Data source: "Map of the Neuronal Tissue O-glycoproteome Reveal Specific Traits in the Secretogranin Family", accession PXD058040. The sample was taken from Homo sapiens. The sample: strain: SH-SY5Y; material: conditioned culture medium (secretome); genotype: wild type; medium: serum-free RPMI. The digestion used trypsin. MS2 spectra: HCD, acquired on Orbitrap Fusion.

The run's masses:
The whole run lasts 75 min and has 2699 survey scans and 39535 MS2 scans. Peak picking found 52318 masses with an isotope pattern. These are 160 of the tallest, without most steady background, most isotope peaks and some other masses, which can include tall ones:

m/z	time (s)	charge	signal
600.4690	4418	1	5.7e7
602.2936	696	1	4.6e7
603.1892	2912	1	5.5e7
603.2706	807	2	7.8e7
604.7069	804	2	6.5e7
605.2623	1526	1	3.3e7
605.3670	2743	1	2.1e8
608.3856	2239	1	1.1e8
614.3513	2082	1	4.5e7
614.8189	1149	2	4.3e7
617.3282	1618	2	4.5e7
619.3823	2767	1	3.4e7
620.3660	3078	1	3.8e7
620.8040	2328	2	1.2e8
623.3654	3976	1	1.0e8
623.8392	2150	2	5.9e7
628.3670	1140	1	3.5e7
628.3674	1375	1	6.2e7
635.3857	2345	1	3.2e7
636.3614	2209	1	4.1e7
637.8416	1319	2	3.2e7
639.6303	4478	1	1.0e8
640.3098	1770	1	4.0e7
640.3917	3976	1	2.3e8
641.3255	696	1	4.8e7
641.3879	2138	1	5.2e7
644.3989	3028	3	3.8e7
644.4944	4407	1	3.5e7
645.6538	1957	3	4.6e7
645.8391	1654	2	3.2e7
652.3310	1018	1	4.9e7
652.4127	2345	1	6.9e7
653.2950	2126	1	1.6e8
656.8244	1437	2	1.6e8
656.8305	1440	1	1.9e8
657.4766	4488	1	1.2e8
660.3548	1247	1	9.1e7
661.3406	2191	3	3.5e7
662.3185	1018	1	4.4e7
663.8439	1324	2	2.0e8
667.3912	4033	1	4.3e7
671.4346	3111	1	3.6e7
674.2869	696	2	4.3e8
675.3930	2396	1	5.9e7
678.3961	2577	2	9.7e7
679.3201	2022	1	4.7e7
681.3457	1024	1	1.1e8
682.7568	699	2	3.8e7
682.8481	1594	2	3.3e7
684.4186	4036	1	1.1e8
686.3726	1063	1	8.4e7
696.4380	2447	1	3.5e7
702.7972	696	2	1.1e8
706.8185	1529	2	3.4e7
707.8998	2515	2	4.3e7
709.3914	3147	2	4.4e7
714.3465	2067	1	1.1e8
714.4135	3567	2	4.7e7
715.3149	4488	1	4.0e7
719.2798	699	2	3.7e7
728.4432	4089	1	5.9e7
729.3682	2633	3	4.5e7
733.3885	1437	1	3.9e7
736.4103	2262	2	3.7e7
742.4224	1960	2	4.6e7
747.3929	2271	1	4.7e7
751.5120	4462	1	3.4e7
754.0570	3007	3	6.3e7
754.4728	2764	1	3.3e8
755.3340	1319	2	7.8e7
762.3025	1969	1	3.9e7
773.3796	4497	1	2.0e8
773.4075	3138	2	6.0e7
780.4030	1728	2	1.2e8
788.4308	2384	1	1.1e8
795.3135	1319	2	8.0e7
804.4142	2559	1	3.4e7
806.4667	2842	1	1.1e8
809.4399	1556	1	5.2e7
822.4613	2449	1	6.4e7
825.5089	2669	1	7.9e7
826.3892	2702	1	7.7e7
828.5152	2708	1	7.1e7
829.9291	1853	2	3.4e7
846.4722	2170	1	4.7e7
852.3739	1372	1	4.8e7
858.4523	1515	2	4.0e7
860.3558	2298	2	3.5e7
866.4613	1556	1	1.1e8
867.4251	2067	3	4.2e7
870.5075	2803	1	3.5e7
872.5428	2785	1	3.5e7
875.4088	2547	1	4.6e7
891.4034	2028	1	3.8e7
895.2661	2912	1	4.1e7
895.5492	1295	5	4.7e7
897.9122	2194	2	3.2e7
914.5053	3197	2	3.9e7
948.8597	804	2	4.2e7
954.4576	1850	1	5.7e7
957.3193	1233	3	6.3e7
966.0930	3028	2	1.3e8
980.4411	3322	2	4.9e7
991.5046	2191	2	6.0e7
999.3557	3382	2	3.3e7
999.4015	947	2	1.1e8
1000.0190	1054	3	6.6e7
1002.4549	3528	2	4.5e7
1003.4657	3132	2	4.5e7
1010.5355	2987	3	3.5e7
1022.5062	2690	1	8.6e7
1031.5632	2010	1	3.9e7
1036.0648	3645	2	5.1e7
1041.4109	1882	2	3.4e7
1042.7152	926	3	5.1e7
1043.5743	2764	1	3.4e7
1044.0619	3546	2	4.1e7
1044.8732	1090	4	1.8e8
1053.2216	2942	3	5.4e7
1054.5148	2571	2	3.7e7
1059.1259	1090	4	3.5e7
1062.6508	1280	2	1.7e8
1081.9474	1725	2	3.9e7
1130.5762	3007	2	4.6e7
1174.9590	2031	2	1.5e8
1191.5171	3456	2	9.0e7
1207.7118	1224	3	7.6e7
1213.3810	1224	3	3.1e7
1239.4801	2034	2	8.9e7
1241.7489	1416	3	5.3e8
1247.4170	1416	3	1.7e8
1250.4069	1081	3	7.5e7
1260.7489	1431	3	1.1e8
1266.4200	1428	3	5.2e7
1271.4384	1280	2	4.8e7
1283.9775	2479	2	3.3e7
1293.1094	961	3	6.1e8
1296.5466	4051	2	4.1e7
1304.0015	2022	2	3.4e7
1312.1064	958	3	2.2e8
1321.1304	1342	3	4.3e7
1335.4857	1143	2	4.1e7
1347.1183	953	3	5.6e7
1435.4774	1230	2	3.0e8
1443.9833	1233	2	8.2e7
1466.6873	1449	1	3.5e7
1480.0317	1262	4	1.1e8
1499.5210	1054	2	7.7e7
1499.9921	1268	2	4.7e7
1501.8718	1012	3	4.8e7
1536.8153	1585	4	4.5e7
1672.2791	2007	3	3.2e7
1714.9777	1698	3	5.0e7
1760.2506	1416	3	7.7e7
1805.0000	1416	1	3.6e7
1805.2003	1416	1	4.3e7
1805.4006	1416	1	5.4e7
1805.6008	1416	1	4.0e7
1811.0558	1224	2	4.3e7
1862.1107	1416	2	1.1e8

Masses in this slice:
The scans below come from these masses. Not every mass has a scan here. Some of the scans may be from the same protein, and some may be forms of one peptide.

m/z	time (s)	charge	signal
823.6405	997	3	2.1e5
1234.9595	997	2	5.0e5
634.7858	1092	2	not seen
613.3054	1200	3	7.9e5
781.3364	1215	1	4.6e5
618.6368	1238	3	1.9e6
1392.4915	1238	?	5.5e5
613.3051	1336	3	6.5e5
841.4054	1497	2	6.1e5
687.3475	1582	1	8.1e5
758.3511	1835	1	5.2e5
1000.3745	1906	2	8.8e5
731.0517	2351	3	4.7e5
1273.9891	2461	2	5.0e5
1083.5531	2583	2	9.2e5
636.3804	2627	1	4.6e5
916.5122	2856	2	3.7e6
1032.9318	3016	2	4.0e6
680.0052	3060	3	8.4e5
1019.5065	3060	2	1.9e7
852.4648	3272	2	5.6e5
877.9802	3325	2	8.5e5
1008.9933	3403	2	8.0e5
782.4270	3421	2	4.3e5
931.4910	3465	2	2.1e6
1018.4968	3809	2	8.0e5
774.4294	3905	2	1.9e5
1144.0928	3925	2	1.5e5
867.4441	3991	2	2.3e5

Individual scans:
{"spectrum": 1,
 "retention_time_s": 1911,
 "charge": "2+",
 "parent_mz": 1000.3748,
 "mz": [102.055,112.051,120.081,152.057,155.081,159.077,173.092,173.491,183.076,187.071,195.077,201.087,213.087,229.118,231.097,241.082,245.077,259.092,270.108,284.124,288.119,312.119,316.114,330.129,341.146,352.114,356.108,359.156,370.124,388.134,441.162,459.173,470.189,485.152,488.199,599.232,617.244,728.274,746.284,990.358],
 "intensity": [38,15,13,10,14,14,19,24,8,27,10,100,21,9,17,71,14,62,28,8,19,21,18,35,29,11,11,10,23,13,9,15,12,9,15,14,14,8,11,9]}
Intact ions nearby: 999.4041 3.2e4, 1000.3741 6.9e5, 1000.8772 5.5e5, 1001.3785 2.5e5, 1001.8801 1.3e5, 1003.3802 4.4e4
Possible identities: no reliable match

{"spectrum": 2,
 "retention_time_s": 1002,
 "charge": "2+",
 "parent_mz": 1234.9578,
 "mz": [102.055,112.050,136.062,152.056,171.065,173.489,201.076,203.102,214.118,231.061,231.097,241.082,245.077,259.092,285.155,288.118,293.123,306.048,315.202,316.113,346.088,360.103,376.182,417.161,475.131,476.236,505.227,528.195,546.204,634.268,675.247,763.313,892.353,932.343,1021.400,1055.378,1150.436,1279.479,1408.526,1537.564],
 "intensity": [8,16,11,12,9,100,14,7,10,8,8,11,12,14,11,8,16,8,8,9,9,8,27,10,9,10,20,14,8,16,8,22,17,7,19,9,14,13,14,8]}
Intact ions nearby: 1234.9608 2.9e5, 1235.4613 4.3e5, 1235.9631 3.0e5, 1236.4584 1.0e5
Possible identities:
- TEGEEEQEEEEEEEEEEGGDK, probability 99%
Assignments: 102.055 is immonium E, 203.102 is a(2), 231.097 is b(2), 241.082 is internal-EE-H2O, 259.092 is internal-EE, 288.118 is b(3), 316.113 is internal-EGE, 376.182 is y(4), 417.161 is b(4), 505.227 is y(5), 528.195 is b(5)-H2O, 546.204 is b(5), 634.268 is y(6), 675.247 is b(6), 763.313 is y(7), 892.353 is y(8), 932.343 is b(8), 1021.400 is y(9), 1150.436 is y(10), 1279.479 is y(11), 1408.526 is y(12), 1537.564 is y(13)

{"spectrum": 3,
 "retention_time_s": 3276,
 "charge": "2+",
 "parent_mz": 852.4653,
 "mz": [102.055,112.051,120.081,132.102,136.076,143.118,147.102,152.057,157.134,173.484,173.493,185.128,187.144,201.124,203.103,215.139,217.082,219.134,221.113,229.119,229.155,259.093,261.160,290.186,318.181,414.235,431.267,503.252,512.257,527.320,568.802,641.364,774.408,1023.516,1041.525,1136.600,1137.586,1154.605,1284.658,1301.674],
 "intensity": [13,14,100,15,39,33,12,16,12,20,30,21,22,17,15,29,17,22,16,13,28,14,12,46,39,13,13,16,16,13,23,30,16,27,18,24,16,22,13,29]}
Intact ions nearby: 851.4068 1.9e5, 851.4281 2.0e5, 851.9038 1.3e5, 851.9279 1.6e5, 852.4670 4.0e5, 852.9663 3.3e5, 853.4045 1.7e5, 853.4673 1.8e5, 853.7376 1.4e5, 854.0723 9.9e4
Possible identities:
- TLAQLNPESSLFIIAS, probability 80%
- TLAQLNPESSLFIAIS, probability 5%
The order of two neighbouring residues is in doubt.
Assignments for the leading candidate: 102.055 is immonium E, 120.081 is immonium F, 187.144 is a(2), 215.139 is b(2), 414.235 is b(4), 527.320 is b(5), 641.364 is b(6), 1023.516 is b(10)-H2O, 1041.525 is b(10), 1136.600 is b(11)-H2O, 1137.586 is b(11)-NH3, 1154.605 is b(11), 1284.658 is b(12)-NH3, 1301.674 is b(12)

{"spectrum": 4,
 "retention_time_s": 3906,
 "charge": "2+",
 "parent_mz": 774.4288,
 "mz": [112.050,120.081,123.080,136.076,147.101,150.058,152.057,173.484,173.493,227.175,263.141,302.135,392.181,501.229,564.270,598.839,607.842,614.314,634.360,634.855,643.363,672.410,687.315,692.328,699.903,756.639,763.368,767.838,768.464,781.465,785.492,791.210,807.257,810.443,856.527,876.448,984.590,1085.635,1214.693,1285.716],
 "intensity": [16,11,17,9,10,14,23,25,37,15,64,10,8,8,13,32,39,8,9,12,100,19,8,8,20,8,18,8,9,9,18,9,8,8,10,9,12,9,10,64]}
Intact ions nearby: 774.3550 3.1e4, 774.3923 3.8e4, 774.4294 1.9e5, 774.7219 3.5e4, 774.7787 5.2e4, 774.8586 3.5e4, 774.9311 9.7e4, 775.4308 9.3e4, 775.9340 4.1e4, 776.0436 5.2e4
Possible identities:
- ILLANFLAQTEALM, probability 99%
Assignments: 120.081 is immonium F, 150.058 is y(1), 227.175 is b(2), 263.141 is y(2), 302.135 is internal-TEA, 564.270 is y(5), 672.410 is b(6), 692.328 is y(6), 763.368 is y(7), 768.464 is b(7)-NH3, 785.492 is b(7), 856.527 is b(8), 876.448 is y(8), 984.590 is b(9), 1085.635 is b(10), 1285.716 is b(12)

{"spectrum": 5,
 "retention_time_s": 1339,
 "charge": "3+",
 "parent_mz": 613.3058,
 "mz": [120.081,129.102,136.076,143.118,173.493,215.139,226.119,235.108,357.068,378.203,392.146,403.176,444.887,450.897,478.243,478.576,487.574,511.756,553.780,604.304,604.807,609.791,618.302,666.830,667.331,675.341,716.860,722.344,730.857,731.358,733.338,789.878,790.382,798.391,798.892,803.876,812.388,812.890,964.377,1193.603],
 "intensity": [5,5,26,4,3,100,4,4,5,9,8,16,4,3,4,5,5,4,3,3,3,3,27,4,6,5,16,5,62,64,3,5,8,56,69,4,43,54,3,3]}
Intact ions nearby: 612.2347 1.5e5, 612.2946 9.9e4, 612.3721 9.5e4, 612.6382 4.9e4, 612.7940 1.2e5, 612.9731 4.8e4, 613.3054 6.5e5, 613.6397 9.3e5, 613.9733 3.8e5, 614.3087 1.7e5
Possible identities:
- RMDERPIHAEPQYPV, probability 90%
Assignments: 136.076 is immonium Y, 215.139 is y(2), 226.119 is internal-PQ, 378.203 is y(3), 403.176 is b(3), 553.780 is b(9)^2+, 609.791 is b(10)-NH3^2+, 618.302 is b(10)^2+, 666.830 is b(11)^2+, 667.331 is b(11)^2+ iso1, 722.344 is b(12)-NH3^2+, 730.857 is b(12)^2+, 731.358 is b(12)^2+ iso1, 803.876 is b(13)-NH3^2+, 812.388 is b(13)^2+, 812.890 is b(13)^2+ iso1

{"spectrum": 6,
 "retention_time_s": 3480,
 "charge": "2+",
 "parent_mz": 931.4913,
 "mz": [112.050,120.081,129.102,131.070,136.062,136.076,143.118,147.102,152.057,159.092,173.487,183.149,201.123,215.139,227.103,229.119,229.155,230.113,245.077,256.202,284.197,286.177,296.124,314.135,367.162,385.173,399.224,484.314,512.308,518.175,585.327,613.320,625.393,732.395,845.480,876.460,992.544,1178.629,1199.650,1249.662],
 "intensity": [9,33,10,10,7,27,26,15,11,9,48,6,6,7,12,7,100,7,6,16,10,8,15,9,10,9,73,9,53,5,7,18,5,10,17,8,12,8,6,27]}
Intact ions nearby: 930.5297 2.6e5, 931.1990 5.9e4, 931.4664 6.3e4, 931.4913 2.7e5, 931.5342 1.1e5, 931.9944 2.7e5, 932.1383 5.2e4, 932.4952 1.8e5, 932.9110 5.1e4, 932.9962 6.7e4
Possible identities:
- KEDLVFIFWAPESAPL, probability 90%
Assignments: 120.081 is immonium F, 159.092 is immonium W, 229.155 is y(2), 296.124 is internal-PES-H2O, 314.135 is internal-PES, 385.173 is internal-APES, 585.327 is b(5), 613.320 is y(6), 732.395 is b(6), 845.480 is b(7), 992.544 is b(8), 1178.629 is b(9), 1249.662 is b(10)

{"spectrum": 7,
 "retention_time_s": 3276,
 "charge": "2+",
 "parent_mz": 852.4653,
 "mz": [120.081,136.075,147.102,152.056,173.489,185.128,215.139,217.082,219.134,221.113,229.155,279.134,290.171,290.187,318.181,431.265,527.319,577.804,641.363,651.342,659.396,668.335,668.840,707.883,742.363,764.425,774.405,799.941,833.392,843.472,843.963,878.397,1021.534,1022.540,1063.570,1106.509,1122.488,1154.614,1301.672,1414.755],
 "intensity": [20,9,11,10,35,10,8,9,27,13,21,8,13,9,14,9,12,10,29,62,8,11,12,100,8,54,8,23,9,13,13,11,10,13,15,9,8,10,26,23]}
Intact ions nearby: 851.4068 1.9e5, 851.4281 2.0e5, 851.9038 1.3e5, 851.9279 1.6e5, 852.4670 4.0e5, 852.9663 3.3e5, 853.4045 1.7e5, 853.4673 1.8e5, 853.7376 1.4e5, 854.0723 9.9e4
Possible identities:
- TLAQLNPESSLFIIAS, probability 90%
Assignments: 120.081 is immonium F, 215.139 is b(2), 290.171 is y(3), 527.319 is b(5), 641.363 is b(6), 1063.570 is y(10), 1154.614 is b(11), 1301.672 is b(12), 1414.755 is b(13)

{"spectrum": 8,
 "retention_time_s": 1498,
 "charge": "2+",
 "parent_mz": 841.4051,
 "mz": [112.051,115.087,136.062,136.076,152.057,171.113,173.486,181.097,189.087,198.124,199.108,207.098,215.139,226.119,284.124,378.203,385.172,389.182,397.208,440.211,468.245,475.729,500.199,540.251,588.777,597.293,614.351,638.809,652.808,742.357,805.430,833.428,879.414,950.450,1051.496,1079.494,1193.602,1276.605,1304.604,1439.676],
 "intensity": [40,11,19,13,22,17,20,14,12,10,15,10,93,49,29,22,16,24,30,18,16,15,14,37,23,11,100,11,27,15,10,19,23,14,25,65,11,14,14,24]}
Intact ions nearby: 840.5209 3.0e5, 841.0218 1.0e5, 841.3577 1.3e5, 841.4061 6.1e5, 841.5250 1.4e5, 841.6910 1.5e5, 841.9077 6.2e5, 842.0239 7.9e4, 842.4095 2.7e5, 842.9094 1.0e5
Relative to scan 5, the neutral mass is about 156.10 Da lighter. Shared peaks include that scan's y(2) and y(3). Shifted by that mass, divided by the ion's charge: that scan's b(9)^2+ to 475.729 (b(8)^2+ here), b(10)^2+ to 540.251 (b(9)^2+ here), b(11)^2+ to 588.777 (b(10)^2+ here), b(12)^2+ to 652.808 (b(11)^2+ here).
Possible identities:
- MDERPIHAEPQYPV, probability 99%
Assignments: 136.076 is immonium Y, 215.139 is y(2), 378.203 is y(3), 389.182 is internal-PQY, 440.211 is b(7)^2+, 475.729 is b(8)^2+, 540.251 is b(9)^2+, 588.777 is b(10)^2+, 652.808 is b(11)^2+, 742.357 is b(6), 879.414 is b(7), 950.450 is b(8), 1051.496 is a(9), 1079.494 is b(9), 1276.605 is a(11), 1304.604 is b(11)

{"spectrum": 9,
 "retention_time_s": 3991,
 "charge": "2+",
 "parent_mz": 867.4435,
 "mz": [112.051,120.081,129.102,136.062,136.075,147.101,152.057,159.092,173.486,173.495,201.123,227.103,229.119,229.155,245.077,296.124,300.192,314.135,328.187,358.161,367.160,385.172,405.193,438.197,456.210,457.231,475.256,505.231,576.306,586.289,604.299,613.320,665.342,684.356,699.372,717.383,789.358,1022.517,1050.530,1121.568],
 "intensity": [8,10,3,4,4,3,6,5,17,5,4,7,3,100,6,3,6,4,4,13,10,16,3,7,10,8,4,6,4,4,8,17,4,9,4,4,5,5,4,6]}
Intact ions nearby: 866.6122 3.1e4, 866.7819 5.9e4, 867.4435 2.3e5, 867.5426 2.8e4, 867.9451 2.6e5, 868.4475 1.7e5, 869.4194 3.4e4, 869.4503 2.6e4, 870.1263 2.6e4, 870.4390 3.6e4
Relative to scan 6, this peptide measures about 128.10 Da lighter. Recurring here: scan 6's y(2) and y(6). Moved by the same mass: scan 6's b(5) to 457.231 (b(4) here), b(6) to 604.299 (b(5) here), b(7) to 717.383 (b(6) here), b(9) to 1050.530 (b(8) here), b(10) to 1121.568 (b(9) here).
Possible identities:
- EDLVFIFWAPESAPL, probability 99%
Assignments: 120.081 is immonium F, 159.092 is immonium W, 201.123 is internal-DL-CO, 227.103 is internal-PE, 229.119 is internal-DL, 229.155 is y(2), 245.077 is b(2), 296.124 is internal-PES-H2O, 300.192 is y(3), 314.135 is internal-PES, 328.187 is internal-DLV, 358.161 is b(3), 385.172 is internal-APES, 405.193 is internal-FWA, 457.231 is b(4), 475.256 is internal-DLVF, 576.306 is a(5), 586.289 is b(5)-H2O, 604.299 is b(5), 613.320 is y(6), 684.356 is y(7), 699.372 is b(6)-H2O, 717.383 is b(6), 1050.530 is b(8), 1121.568 is b(9)

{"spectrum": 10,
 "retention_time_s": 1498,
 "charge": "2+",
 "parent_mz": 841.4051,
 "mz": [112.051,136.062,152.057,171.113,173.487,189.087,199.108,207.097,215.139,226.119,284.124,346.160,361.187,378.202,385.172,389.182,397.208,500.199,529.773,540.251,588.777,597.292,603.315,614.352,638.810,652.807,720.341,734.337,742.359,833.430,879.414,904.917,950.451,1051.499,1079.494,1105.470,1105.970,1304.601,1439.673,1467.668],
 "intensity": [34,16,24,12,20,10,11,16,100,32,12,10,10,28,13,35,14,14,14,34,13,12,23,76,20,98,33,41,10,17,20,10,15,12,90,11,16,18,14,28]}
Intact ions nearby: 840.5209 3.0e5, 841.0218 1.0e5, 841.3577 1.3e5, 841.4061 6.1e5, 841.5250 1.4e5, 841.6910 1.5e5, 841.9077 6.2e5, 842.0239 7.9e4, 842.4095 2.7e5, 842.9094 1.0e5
Same precursor as scan 8 and at about the same time. The peaks in common include scan 8's b(8), b(9), b(9)^2+, b(10)^2+, b(11), b(11)^2+, y(2) and y(3).
Possible identities:
- MDERPIHAEPQYPV, probability 99%
Assignments: 215.139 is y(2), 226.119 is internal-PQ, 378.202 is y(3), 389.182 is internal-PQY, 540.251 is b(9)^2+, 588.777 is b(10)^2+, 603.315 is y(5), 652.807 is b(11)^2+, 734.337 is b(12)^2+, 742.359 is b(6), 879.414 is b(7), 950.451 is b(8), 1051.499 is a(9), 1079.494 is b(9), 1304.601 is b(11), 1439.673 is a(12), 1467.668 is b(12)

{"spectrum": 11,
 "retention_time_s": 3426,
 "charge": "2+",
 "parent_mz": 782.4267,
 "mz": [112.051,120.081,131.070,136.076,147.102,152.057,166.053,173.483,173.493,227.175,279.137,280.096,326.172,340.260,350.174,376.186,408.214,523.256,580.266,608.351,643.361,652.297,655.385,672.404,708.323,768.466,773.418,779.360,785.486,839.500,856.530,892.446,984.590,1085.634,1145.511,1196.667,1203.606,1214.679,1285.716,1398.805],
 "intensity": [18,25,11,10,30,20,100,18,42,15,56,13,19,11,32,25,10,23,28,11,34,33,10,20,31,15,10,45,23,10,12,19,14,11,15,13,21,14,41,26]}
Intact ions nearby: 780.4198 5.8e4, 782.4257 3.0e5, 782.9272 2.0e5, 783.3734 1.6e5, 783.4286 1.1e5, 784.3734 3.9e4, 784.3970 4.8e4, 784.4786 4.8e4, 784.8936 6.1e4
Compared with scan 4, the neutral mass is about 16.00 Da heavier. Recurring here: that scan's b(2), b(6), b(7), b(8), b(9), b(10) and b(12). Shifted by that mass: that scan's y(1) to 166.053, y(2) to 279.137, y(5) to 580.266, y(6) to 708.323, y(7) to 779.360.
Possible identities:
- ILLANFLAQTEALM[+15.9949], probability 99%
Assignments: 120.081 is immonium F, 166.053 is y(1), 227.175 is b(2), 279.137 is y(2), 340.260 is b(3), 350.174 is y(3), 580.266 is y(5), 655.385 is b(6)-NH3, 672.404 is b(6), 708.323 is y(6), 768.466 is b(7)-NH3, 773.418 is precursor-H2O^2+, 779.360 is y(7), 785.486 is b(7), 839.500 is b(8)-NH3, 856.530 is b(8), 892.446 is y(8), 984.590 is b(9), 1085.634 is b(10), 1196.667 is b(11)-H2O, 1214.679 is b(11), 1285.716 is b(12), 1398.805 is b(13)

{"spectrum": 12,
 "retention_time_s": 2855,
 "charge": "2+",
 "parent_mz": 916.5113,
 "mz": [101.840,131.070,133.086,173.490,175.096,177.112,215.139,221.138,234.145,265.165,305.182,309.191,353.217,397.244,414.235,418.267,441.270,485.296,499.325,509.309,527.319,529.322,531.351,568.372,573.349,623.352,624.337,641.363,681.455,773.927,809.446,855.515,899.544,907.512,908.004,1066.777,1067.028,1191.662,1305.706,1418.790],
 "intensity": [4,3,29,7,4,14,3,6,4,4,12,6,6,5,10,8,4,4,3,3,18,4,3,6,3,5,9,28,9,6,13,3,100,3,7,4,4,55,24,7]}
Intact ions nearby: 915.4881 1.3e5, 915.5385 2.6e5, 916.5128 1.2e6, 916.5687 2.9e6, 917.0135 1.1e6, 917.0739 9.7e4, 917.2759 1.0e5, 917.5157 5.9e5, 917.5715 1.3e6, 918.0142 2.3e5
Compared with scan 7, the neutral mass is about 128.09 Da heavier. Shared peaks include scan 7's b(2), b(5) and b(6). Shifted by that mass: that scan's y(3) to 418.267 (y(4) here), y(10) to 1191.662 (y(11) here).
Possible identities:
- TLAQLNPESSLFIIASK, probability 99%
Assignments: 215.139 is b(2), 234.145 is y(2), 305.182 is y(3), 414.235 is b(4), 418.267 is y(4), 499.325 is a(5), 509.309 is b(5)-H2O, 527.319 is b(5), 531.351 is y(5), 623.352 is b(6)-H2O, 624.337 is b(6)-NH3, 641.363 is b(6), 773.927 is y(14)^2+, 809.446 is y(15)^2+, 907.512 is precursor-H2O^2+, 908.004 is precursor-NH3^2+, 1191.662 is y(11), 1305.706 is y(12), 1418.790 is y(13)

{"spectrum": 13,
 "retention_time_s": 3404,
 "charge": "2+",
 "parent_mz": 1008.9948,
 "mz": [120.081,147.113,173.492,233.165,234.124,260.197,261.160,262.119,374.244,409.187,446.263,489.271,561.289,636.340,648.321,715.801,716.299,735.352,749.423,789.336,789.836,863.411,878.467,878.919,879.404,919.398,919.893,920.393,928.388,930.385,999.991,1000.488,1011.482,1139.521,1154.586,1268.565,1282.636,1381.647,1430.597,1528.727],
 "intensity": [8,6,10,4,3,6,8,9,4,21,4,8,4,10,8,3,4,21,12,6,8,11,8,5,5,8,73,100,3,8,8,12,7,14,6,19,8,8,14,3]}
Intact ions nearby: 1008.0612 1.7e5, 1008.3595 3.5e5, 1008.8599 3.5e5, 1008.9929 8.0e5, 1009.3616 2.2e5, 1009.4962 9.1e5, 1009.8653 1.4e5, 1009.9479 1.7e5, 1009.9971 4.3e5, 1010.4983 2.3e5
Possible identities:
- LFLDFLEEFQSSDGEIK, probability 99%
Assignments: 120.081 is immonium F, 147.113 is y(1), 233.165 is a(2), 260.197 is y(2), 261.160 is b(2), 374.244 is b(3), 446.263 is y(4), 489.271 is b(4), 561.289 is y(5), 636.340 is b(5), 648.321 is y(6), 735.352 is y(7), 749.423 is b(6), 863.411 is y(8), 878.467 is b(7), 878.919 is y(15)^2+, 999.991 is precursor-H2O^2+, 1000.488 is precursor-NH3^2+, 1139.521 is y(10), 1154.586 is b(9), 1268.565 is y(11), 1282.636 is b(10), 1381.647 is y(12), 1528.727 is y(13)

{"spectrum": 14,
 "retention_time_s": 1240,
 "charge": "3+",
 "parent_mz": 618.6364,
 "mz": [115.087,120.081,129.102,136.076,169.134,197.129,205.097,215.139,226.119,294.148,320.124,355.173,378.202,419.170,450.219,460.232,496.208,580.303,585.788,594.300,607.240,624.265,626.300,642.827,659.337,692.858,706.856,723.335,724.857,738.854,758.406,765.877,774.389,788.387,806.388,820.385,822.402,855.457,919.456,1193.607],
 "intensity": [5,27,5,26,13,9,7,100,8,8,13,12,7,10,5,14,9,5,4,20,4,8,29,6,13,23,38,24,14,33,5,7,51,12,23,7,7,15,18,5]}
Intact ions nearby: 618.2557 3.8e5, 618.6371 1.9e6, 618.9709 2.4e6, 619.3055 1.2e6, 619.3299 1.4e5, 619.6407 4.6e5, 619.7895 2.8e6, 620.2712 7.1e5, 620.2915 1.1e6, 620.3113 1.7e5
Relative to scan 5, the neutral mass is about 15.99 Da heavier. The peaks in common include that scan's y(2) and y(3). Moved by the same mass, divided by the ion's charge: that scan's b(3) to 419.170, b(10)^2+ to 626.300, b(12)^2+ to 738.854, b(13)^2+ to 820.385.
Possible identities:
- RM[+15.9949]DERPIHAEPQYPV, probability 75%
- something else, probability 25%
Assignments: 136.076 is immonium Y, 197.129 is y(2)-H2O, 215.139 is y(2), 355.173 is b(3)-CH4SO, 378.202 is y(3), 419.170 is b(3), 626.300 is b(10)^2+, 738.854 is b(12)^2+, 820.385 is b(13)^2+

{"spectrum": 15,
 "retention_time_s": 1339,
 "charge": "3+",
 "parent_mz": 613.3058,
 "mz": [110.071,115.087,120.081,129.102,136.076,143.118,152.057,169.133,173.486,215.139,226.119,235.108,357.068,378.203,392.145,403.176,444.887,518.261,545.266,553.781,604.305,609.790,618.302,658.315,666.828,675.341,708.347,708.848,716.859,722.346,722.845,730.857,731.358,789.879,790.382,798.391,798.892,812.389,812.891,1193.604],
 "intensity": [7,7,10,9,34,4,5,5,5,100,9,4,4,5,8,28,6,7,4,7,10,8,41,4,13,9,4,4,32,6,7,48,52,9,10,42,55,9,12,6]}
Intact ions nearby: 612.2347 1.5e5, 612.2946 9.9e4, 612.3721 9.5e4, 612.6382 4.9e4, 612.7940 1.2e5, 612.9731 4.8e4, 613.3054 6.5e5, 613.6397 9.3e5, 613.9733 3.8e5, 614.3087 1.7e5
Same precursor as scan 5 and at about the same time. Shared peaks include scan 5's b(3), b(9)^2+, b(10)^2+, b(11)^2+, b(12)^2+, b(13)^2+, y(2) and y(3).
Possible identities:
- RMDERPIHAEPQYPV, probability 99%
Assignments: 110.071 is immonium H, 136.076 is immonium Y, 215.139 is y(2), 226.119 is internal-PQ, 378.203 is y(3), 403.176 is b(3), 518.261 is b(8)^2+, 545.266 is b(9)-NH3^2+, 553.781 is b(9)^2+, 609.790 is b(10)-NH3^2+, 618.302 is b(10)^2+, 658.315 is b(11)-NH3^2+, 666.828 is b(11)^2+, 722.346 is b(12)-NH3^2+, 722.845 is b(12)-NH3^2+ iso1, 730.857 is b(12)^2+, 731.358 is b(12)^2+ iso1, 812.389 is b(13)^2+, 812.891 is b(13)^2+ iso1

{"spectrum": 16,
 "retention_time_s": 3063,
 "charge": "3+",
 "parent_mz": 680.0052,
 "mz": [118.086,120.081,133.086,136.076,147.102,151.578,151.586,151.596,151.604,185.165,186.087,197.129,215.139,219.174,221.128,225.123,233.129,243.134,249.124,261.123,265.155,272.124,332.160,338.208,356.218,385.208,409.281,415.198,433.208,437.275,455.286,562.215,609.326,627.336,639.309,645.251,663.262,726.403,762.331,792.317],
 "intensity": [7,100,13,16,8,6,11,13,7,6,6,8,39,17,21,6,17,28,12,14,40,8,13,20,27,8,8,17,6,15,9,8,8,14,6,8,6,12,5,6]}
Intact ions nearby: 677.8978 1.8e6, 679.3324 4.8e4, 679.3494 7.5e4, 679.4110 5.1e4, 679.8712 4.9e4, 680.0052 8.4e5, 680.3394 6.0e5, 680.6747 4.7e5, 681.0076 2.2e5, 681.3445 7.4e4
Possible identities:
- EILVGDVGQTVDDPYATFV, probability 90%
Assignments: 118.086 is y(1), 120.081 is immonium F, 136.076 is immonium Y, 186.087 is internal-GQ, 215.139 is a(2), 221.128 is internal-TF-CO, 225.123 is b(2)-H2O, 233.129 is internal-PY-CO, 243.134 is b(2), 249.124 is internal-TF, 261.123 is internal-PY, 265.155 is y(2), 272.124 is internal-VGD, 332.160 is internal-PYA, 338.208 is b(3)-H2O, 356.218 is b(3), 385.208 is internal-LVGD, 433.208 is internal-PYAT, 437.275 is b(4)-H2O, 455.286 is b(4), 609.326 is b(6)-H2O, 627.336 is b(6), 726.403 is b(7)

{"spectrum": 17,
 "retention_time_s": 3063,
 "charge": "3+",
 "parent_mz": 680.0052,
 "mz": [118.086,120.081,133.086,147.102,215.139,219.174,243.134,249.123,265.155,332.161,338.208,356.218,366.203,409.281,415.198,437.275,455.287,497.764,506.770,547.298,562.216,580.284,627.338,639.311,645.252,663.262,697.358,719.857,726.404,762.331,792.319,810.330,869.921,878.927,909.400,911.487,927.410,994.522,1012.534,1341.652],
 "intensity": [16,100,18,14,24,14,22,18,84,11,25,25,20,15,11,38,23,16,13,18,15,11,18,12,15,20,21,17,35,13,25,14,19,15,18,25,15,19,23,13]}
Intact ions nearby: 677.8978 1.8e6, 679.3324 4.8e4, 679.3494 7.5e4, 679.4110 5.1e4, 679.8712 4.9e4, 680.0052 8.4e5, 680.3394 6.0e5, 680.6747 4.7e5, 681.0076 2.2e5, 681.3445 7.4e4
The same precursor as scan 16 and at about the same time. Recurring here: scan 16's b(2), b(3), b(4), b(6), b(7), y(1) and y(2).
Possible identities:
- EILVGDVGQTVDDPYATFV, probability 99%
Assignments: 118.086 is y(1), 120.081 is immonium F, 215.139 is a(2), 243.134 is b(2), 249.123 is internal-TF, 265.155 is y(2), 332.161 is internal-PYA, 338.208 is b(3)-H2O, 356.218 is b(3), 366.203 is y(3), 437.275 is b(4)-H2O, 455.287 is b(4), 627.338 is b(6), 697.358 is y(6), 726.404 is b(7), 909.400 is y(8)-H2O, 911.487 is b(9), 927.410 is y(8), 994.522 is b(10)-H2O, 1012.534 is b(10), 1341.652 is b(13)

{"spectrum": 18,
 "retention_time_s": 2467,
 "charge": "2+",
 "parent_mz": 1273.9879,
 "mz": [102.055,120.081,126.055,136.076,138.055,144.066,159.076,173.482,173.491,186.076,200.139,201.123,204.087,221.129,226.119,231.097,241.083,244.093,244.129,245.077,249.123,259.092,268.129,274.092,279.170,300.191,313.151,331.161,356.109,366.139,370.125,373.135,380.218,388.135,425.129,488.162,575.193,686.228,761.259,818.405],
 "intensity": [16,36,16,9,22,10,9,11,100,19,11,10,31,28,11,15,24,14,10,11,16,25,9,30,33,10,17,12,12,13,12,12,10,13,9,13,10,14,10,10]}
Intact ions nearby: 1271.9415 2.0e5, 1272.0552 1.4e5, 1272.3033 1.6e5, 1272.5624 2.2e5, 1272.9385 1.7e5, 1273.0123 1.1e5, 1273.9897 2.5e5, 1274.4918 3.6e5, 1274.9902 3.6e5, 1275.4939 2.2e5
Possible identities:
- NEEDSEGSSDEDEDEDGVSAATFL, probability 90%
Assignments: 102.055 is immonium E, 120.081 is immonium F, 226.119 is internal-GVS-H2O, 244.093 is b(2), 244.129 is internal-GVS, 279.170 is y(2), 331.161 is internal-SAAT, 356.109 is b(3)-NH3, 373.135 is b(3), 380.218 is y(3), 488.162 is b(4), 575.193 is b(5), 686.228 is b(6)-H2O, 761.259 is b(7)

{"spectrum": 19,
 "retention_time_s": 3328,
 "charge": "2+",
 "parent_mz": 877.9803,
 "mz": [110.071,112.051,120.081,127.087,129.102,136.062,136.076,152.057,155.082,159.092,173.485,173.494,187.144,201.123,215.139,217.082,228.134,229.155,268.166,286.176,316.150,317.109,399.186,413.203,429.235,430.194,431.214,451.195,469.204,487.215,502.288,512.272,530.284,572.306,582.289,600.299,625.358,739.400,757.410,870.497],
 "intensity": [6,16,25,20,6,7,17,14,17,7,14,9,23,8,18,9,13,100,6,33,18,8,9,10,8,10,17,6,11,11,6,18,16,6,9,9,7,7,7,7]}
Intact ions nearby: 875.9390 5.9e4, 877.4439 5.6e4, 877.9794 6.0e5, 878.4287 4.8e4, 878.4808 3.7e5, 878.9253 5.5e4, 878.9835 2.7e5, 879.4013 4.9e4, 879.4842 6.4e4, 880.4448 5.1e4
Possible identities:
- TITDVINIGIGGSDLGPL, probability 90%
Assignments: 127.087 is internal-GP-CO, 155.082 is internal-GP, 187.144 is a(2), 215.139 is b(2), 217.082 is internal-TD, 228.134 is internal-IN, 229.155 is y(2), 268.166 is y(3)-H2O, 286.176 is y(3), 316.150 is internal-TDV, 317.109 is internal-GGSD, 413.203 is b(4)-H2O, 429.235 is internal-ITDV, 431.214 is b(4), 502.288 is a(5), 512.272 is b(5)-H2O, 530.284 is b(5), 625.358 is b(6)-H2O, 739.400 is b(7)-H2O, 757.410 is b(7), 870.497 is b(8)

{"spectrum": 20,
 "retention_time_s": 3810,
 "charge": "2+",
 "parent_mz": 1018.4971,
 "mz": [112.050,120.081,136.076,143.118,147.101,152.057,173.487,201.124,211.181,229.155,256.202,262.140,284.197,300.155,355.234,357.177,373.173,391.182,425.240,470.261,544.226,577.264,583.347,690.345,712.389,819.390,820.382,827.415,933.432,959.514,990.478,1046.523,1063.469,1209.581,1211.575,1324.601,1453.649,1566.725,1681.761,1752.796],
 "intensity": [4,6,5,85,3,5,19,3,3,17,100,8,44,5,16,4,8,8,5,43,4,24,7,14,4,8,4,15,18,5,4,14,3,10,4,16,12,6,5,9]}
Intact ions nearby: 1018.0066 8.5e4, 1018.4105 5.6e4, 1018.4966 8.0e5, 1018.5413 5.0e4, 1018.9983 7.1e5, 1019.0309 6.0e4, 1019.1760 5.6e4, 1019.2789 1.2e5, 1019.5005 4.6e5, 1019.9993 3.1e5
Possible identities:
- [+57.0215]-ILADLEDYLNELWEDK, probability 70%
- something else, probability 30%
Assignments: 136.076 is immonium Y, 143.118 is a(1), 256.202 is a(2), 262.140 is y(2), 284.197 is b(2), 300.155 is internal-LAD, 355.234 is b(3), 357.177 is internal-LNE, 373.173 is y(3)-H2O, 391.182 is y(3), 470.261 is b(4), 577.264 is y(4), 583.347 is b(5), 690.345 is y(5), 712.389 is b(6), 819.390 is y(6), 827.415 is b(7), 933.432 is y(7), 990.478 is b(8), 1046.523 is y(8), 1209.581 is y(9), 1324.601 is y(10), 1453.649 is y(11), 1566.725 is y(12), 1681.761 is y(13), 1752.796 is y(14)

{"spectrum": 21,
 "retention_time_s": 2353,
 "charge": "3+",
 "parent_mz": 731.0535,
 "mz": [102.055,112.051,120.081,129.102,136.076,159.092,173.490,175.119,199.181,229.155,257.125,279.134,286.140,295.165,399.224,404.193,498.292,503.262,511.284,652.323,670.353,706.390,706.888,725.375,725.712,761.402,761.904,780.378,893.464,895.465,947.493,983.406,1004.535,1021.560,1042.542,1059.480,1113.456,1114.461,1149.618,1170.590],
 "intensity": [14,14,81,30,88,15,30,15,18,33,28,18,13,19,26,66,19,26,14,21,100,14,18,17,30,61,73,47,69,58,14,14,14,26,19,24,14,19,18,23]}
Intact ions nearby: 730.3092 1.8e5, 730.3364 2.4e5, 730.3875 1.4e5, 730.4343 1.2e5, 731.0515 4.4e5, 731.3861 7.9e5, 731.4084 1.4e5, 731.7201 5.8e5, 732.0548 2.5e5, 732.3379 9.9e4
Possible identities:
- [+42.0106]-AALTRDPQFQKLQQWYR, probability 99%
Assignments: 120.081 is immonium F, 136.076 is immonium Y, 159.092 is immonium W, 175.119 is y(1), 257.125 is internal-QQ, 399.224 is b(4), 404.193 is internal-QFQ, 511.284 is y(7)^2+, 652.323 is y(4), 670.353 is b(6), 706.390 is b(12)^2+, 706.888 is b(12)^2+ iso1, 725.375 is precursor-NH3^3+, 725.712 is precursor-NH3^3+ iso1, 761.402 is y(11)^2+, 761.904 is b(13)-NH3^2+, 780.378 is y(5), 893.464 is y(6), 895.465 is b(8), 947.493 is y(14)^2+, 1004.535 is y(7)-NH3, 1021.560 is y(7), 1042.542 is b(9), 1149.618 is y(8), 1170.590 is b(10)

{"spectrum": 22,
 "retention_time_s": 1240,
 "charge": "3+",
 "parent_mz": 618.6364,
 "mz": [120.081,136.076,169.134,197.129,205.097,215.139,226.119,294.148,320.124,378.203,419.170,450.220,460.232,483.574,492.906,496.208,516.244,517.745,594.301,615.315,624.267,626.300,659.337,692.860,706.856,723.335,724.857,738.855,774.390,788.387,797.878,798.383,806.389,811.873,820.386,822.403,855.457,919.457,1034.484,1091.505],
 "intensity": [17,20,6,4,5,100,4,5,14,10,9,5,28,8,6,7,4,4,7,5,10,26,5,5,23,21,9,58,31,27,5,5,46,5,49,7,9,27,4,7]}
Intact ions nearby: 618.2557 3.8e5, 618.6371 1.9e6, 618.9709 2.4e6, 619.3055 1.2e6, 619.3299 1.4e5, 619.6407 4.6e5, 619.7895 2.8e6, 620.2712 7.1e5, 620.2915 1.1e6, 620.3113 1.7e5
Compared with scan 5, the neutral mass is about 15.99 Da heavier. Shared peaks include that scan's y(2) and y(3). Moved by the same mass, divided by the ion's charge: scan 5's b(3) to 419.170, b(10)^2+ to 626.300, b(12)^2+ to 738.855, b(13)^2+ to 820.386.
Possible identities:
- RM[+15.9949]DERPIHAEPQYPV, probability 80%
- something else, probability 20%
Assignments: 136.076 is immonium Y, 197.129 is y(2)-H2O, 215.139 is y(2), 226.119 is internal-PQ, 378.203 is y(3), 419.170 is b(3), 517.745 is b(8)-NH3^2+, 626.300 is b(10)^2+, 738.855 is b(12)^2+, 811.873 is b(13)-NH3^2+, 820.386 is b(13)^2+, 1034.484 is b(8)-NH3

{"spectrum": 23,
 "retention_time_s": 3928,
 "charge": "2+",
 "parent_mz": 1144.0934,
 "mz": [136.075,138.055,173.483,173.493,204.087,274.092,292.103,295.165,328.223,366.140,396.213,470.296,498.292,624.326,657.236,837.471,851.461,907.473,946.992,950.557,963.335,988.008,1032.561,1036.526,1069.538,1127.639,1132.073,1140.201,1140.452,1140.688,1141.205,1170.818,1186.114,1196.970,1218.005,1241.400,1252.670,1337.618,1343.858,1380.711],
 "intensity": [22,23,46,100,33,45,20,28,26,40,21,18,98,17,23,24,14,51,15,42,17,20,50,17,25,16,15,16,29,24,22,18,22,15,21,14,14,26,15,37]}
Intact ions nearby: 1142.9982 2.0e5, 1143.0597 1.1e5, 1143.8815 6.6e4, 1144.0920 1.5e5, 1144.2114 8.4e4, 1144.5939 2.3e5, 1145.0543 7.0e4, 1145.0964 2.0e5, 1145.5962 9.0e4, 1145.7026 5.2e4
Possible identities:
- VDLGIPLELWDEPSVEVTYL, probability 90%
Assignments: 136.075 is immonium Y, 295.165 is y(2), 396.213 is y(3), 470.296 is a(5), 498.292 is b(5), 624.326 is y(5), 837.471 is b(8), 907.473 is y(8), 950.557 is b(9), 1036.526 is y(9), 1337.618 is y(11), 1380.711 is b(12)

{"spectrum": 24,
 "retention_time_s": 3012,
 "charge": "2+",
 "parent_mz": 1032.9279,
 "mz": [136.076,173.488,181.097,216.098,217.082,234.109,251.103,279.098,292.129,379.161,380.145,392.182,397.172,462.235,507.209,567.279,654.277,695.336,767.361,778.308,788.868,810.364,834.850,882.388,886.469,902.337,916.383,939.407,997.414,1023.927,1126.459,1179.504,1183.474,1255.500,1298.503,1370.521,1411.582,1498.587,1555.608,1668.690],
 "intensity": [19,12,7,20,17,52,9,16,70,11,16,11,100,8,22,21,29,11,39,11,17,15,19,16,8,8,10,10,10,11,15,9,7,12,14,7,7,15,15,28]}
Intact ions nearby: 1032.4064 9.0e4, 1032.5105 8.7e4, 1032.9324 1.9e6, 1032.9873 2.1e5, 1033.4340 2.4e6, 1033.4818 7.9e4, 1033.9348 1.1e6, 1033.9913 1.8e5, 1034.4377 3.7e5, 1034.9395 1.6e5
Possible identities:
- DYLDFLDDEEDQGIYQS, probability 99%
Assignments: 136.076 is immonium Y, 216.098 is y(2)-H2O, 217.082 is y(2)-NH3, 234.109 is y(2), 251.103 is a(2), 279.098 is b(2), 292.129 is internal-YQ, 379.161 is y(3)-H2O, 380.145 is y(3)-NH3, 392.182 is b(3), 397.172 is y(3), 462.235 is internal-QGIY, 507.209 is b(4), 567.279 is y(5), 654.277 is b(5), 695.336 is y(6), 767.361 is b(6), 810.364 is y(7), 882.388 is b(7), 939.407 is y(8), 997.414 is b(8), 1023.927 is precursor-H2O^2+, 1126.459 is b(9), 1183.474 is y(10), 1255.500 is b(10), 1298.503 is y(11), 1370.521 is b(11), 1411.582 is y(12), 1498.587 is b(12), 1555.608 is b(13), 1668.690 is b(14)

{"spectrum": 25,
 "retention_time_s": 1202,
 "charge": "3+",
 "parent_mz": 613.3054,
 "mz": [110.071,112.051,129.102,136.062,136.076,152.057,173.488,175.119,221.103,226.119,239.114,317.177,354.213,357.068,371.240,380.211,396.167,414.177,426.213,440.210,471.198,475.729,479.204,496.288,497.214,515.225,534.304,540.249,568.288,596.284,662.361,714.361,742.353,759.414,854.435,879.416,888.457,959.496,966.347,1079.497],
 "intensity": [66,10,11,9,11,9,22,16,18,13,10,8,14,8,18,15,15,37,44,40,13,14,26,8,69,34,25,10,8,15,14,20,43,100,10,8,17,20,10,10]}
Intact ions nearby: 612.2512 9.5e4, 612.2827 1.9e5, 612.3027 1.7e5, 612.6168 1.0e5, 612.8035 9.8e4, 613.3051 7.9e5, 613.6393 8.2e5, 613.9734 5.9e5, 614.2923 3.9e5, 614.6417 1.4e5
Relative to scan 8, this peptide measures about 156.10 Da heavier. Recurring here: scan 8's b(6), b(7), b(7)^2+, b(8)^2+, b(9) and b(9)^2+. Moved by the same mass: scan 8's y(2) to 371.240 (y(3) here), y(3) to 534.304 (y(4) here).
Possible identities:
- MDERPIHAEPQYPVR, probability 99%
Assignments: 110.071 is immonium H, 136.076 is immonium Y, 175.119 is y(1), 226.119 is internal-PQ, 354.213 is y(3)-NH3, 371.240 is y(3), 380.211 is y(6)^2+, 440.210 is b(7)^2+, 475.729 is b(8)^2+, 496.288 is internal-ERPI, 534.304 is y(4), 540.249 is b(9)^2+, 662.361 is y(5), 714.361 is a(6), 742.353 is b(6), 759.414 is y(6), 879.416 is b(7), 888.457 is y(7), 959.496 is y(8), 1079.497 is b(9)

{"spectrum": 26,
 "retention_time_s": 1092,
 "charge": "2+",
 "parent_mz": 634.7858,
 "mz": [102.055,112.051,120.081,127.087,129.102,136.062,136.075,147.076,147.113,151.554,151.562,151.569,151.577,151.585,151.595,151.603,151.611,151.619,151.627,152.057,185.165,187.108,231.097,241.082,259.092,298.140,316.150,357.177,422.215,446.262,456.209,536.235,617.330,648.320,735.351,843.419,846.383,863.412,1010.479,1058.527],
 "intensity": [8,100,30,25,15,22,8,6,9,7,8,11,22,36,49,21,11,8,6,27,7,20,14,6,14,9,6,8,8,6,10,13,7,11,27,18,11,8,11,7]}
Relative to scan 13, this peptide measures about 748.42 Da lighter. Shared peaks include that scan's y(1), y(4), y(6), y(7) and y(8).
Possible identities:
- EEFQSSDGEIK, probability 99%
Assignments: 102.055 is a(1), 120.081 is immonium F, 129.102 is y(1)-H2O, 147.113 is y(1), 231.097 is a(2), 241.082 is b(2)-H2O, 259.092 is b(2), 316.150 is y(6)-NH3^2+, 446.262 is y(4), 648.320 is y(6), 735.351 is y(7), 846.383 is y(8)-NH3, 863.412 is y(8), 1010.479 is y(9)

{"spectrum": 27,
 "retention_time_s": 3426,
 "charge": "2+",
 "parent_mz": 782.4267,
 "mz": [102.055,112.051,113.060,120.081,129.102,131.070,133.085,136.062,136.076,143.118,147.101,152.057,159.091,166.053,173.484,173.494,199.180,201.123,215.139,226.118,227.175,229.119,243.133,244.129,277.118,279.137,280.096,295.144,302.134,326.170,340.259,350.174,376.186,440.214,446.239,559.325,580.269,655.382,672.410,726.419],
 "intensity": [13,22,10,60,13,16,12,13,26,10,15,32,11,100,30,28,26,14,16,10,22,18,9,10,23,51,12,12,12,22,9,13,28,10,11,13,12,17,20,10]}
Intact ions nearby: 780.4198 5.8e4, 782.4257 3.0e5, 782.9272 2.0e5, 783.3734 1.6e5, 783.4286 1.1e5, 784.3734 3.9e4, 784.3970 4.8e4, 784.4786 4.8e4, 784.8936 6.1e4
The same precursor as scan 11 and at about the same time. The peaks in common include that scan's b(2), b(3), b(6), y(1), y(2), y(3) and y(5).
Possible identities:
- ILLANFLAQTEALM[+15.9949], probability 99%
Assignments: 102.055 is immonium E, 120.081 is immonium F, 166.053 is y(1), 199.180 is a(2), 215.139 is y(2)-CH4SO, 227.175 is b(2), 279.137 is y(2), 302.134 is internal-TEA, 340.259 is b(3), 350.174 is y(3), 446.239 is internal-LANF, 580.269 is y(5), 655.382 is b(6)-NH3, 672.410 is b(6)

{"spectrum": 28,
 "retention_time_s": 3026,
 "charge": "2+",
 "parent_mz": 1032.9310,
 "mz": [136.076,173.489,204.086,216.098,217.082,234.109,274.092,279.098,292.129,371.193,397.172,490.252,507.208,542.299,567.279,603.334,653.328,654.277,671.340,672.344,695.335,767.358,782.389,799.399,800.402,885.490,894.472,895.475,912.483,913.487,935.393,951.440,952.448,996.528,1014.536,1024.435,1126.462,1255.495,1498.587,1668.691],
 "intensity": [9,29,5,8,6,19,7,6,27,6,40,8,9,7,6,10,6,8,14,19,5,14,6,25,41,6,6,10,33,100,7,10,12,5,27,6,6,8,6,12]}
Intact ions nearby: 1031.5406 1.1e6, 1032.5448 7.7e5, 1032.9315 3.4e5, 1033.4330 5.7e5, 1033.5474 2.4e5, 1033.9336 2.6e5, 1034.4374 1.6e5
Same precursor as scan 24 and at about the same time. Recurring here: that scan's b(9), b(10), b(12), b(14), y(2), y(3), y(5) and y(6).
Possible identities:
- DYLDFLDDEEDQGIYQS, probability 99%
Assignments: 136.076 is immonium Y, 216.098 is y(2)-H2O, 217.082 is y(2)-NH3, 234.109 is y(2), 279.098 is b(2), 397.172 is y(3), 507.208 is b(4), 567.279 is y(5), 654.277 is b(5), 695.335 is y(6), 767.358 is b(6), 1126.462 is b(9), 1255.495 is b(10), 1498.587 is b(12), 1668.691 is b(14)

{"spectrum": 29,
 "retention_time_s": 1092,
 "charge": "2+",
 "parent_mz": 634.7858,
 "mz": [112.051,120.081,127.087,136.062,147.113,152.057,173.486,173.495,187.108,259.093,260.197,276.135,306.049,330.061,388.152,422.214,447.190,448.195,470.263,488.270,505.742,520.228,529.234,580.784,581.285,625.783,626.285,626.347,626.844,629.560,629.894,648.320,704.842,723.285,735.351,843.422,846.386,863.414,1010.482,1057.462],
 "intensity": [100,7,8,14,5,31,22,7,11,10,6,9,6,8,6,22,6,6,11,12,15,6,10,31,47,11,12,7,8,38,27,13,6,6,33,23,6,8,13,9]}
Same precursor as scan 26 and at about the same time. The peaks in common include that scan's b(2), y(1), y(6), y(7), y(8) and y(9).
Possible identities:
- EEFQSSDGEIK, probability 99%
Assignments: 120.081 is immonium F, 147.113 is y(1), 259.093 is b(2), 260.197 is y(2), 388.152 is b(3)-H2O, 505.742 is y(9)^2+, 625.783 is precursor-H2O^2+, 626.285 is precursor-H2O^2+ iso1, 648.320 is y(6), 735.351 is y(7), 846.386 is y(8)-NH3, 863.414 is y(8), 1010.482 is y(9)

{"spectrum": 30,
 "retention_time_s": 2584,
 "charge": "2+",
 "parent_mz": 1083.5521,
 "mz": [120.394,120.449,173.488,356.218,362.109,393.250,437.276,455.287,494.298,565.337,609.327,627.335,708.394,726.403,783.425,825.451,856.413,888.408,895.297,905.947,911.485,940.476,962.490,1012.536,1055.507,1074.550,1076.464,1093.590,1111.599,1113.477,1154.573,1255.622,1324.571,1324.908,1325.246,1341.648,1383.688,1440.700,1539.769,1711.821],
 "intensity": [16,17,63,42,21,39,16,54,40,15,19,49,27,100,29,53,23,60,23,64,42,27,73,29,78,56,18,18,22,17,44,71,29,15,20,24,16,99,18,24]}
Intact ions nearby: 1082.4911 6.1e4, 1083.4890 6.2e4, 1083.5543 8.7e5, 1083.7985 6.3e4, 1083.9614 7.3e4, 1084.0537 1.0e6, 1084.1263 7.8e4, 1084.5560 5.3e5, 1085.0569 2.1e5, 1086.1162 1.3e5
Against scan 16, the neutral mass is about 128.10 Da heavier. Shared peaks include that scan's b(3), b(4), b(6) and b(7). Shifted by that mass: scan 16's y(2) to 393.250 (y(3) here).
Possible identities:
- EILVGDVGQTVDDPYATFVK, probability 99%
Assignments: 356.218 is b(3), 393.250 is y(3), 437.276 is b(4)-H2O, 455.287 is b(4), 494.298 is y(4), 565.337 is y(5), 609.327 is b(6)-H2O, 627.335 is b(6), 708.394 is b(7)-H2O, 726.403 is b(7), 783.425 is b(8), 825.451 is y(7), 856.413 is y(16)^2+, 905.947 is y(17)^2+, 911.485 is b(9), 940.476 is y(8), 962.490 is y(18)^2+, 1012.536 is b(10), 1055.507 is y(9), 1074.550 is precursor-H2O^2+, 1093.590 is b(11)-H2O, 1111.599 is b(11), 1154.573 is y(10), 1255.622 is y(11), 1341.648 is b(13), 1383.688 is y(12), 1440.700 is y(13), 1539.769 is y(14), 1711.821 is y(16)

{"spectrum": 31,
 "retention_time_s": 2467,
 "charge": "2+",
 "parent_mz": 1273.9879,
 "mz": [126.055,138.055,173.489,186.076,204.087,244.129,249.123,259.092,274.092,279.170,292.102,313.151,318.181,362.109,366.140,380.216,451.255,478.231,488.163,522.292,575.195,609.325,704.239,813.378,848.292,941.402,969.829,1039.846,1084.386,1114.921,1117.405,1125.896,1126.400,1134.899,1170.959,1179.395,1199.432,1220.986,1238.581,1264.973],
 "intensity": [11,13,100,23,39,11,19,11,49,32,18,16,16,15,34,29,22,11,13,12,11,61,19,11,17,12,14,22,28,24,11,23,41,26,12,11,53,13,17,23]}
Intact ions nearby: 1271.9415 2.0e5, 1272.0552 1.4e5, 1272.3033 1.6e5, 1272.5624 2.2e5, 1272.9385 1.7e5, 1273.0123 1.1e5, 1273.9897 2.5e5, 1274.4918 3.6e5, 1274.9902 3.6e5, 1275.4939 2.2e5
The same precursor as scan 18 and at about the same time. Recurring here: scan 18's b(4), b(5), y(2) and y(3).
Possible identities:
- NEEDSEGSSDEDEDEDGVSAATFL, probability 90%
Assignments: 244.129 is internal-GVS, 279.170 is y(2), 380.216 is y(3), 451.255 is y(4), 488.163 is b(4), 522.292 is y(5), 575.195 is b(5), 609.325 is y(6), 704.239 is b(6), 848.292 is b(8), 1179.395 is b(11), 1264.973 is precursor-H2O^2+

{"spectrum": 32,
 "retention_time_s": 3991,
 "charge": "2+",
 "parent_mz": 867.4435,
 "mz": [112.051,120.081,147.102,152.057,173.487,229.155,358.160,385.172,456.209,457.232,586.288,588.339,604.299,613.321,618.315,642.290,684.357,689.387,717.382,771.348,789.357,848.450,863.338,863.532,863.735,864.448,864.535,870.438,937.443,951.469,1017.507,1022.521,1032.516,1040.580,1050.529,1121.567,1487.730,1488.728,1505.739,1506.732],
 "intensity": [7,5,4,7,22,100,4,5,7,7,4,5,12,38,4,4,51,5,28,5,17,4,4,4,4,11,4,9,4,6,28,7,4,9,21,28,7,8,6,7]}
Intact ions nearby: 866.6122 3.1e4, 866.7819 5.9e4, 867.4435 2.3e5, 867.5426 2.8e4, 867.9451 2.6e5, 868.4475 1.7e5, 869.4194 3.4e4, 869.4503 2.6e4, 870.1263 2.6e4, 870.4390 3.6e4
Same precursor as scan 9 and at about the same time. Recurring here: scan 9's b(4), b(5), b(6), b(8), b(9), y(2), y(6) and y(7).
Possible identities:
- EDLVFIFWAPESAPL, probability 99%
Assignments: 120.081 is immonium F, 229.155 is y(2), 358.160 is b(3), 385.172 is internal-APES, 457.232 is b(4), 586.288 is b(5)-H2O, 604.299 is b(5), 613.321 is y(6), 684.357 is y(7), 689.387 is a(6), 717.382 is b(6), 864.448 is b(7), 870.438 is y(8), 1017.507 is y(9), 1032.516 is b(8)-H2O, 1050.529 is b(8), 1121.567 is b(9), 1487.730 is b(13)-H2O, 1488.728 is b(13)-H2O iso1, 1505.739 is b(13), 1506.732 is b(13) iso1

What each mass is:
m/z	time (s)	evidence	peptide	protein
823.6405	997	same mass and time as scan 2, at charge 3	TEGEEEQEEEEEEEEEEGGDK	CNPY4
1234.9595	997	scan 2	TEGEEEQEEEEEEEEEEGGDK	CNPY4
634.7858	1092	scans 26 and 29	EEFQSSDGEIK	MCM6
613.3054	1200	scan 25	MDERPIHAEPQYPVR	CDH2
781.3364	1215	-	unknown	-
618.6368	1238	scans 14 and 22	RM[+15.9949]DERPIHAEPQYPV (uncertain)	CDH2, if the peptide is right
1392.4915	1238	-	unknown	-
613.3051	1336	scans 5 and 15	RMDERPIHAEPQYPV	CDH2
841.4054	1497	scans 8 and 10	MDERPIHAEPQYPV	CDH2
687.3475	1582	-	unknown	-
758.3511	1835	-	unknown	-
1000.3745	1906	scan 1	unknown	-
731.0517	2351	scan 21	[+42.0106]-AALTRDPQFQKLQQWYR	GPI
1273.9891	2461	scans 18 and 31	NEEDSEGSSDEDEDEDGVSAATFL	EIF3C (or a close relative)
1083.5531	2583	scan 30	EILVGDVGQTVDDPYATFVK	CFL1
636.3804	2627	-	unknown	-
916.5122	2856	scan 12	TLAQLNPESSLFIIASK	GPI
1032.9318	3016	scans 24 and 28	DYLDFLDDEEDQGIYQS	MCM3
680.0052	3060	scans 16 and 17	EILVGDVGQTVDDPYATFV	CFL1
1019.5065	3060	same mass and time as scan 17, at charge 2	EILVGDVGQTVDDPYATFV	CFL1
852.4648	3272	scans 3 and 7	TLAQLNPESSLFIIAS	GPI
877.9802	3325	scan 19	TITDVINIGIGGSDLGPL	GPI
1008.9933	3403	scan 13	LFLDFLEEFQSSDGEIK	MCM6
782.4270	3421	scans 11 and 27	ILLANFLAQTEALM[+15.9949]	GPI
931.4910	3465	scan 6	KEDLVFIFWAPESAPL	CFL1 (or a close relative)
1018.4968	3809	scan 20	[+57.0215]-ILADLEDYLNELWEDK (uncertain)	EIF3C (or a close relative), if the peptide is right
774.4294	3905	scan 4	ILLANFLAQTEALM	GPI
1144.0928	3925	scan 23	VDLGIPLELWDEPSVEVTYL	CNPY4
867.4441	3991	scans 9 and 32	EDLVFIFWAPESAPL	CFL1 (or a close relative)

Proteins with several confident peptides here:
- Scans 2 and 23: 2 peptides of Protein canopy homolog 4 (CNPY4, Q8N129). These scans cover residues 133-152 and 213-233 of its 248 residues.
- Scans 4, 7, 11, 12, 19, 21 and 27: 5 peptides of Glucose-6-phosphate isomerase (GPI, P06744). These scans cover residues 2-18, 148-165, 195-211 and 424-437 of its 558 residues. Scan 3 may belong here too.
- Scans 5, 8, 10, 15 and 25: 3 peptides of Cadherin-2 (CDH2, P19022). These scans cover residues 808-823 of its 906 residues. Scans 14 and 22 may belong here too.
- Scans 6, 9, 16, 17, 30 and 32: 4 peptides of Cofilin-1 (CFL1, P23528). These scans cover residues 54-73 and 96-111 of its 166 residues. 2 of the peptides could also come from a close relative.
- Scans 13, 26 and 29: 2 peptides of DNA replication licensing factor MCM6 (MCM6, Q14566). These scans cover residues 29-45 of its 821 residues.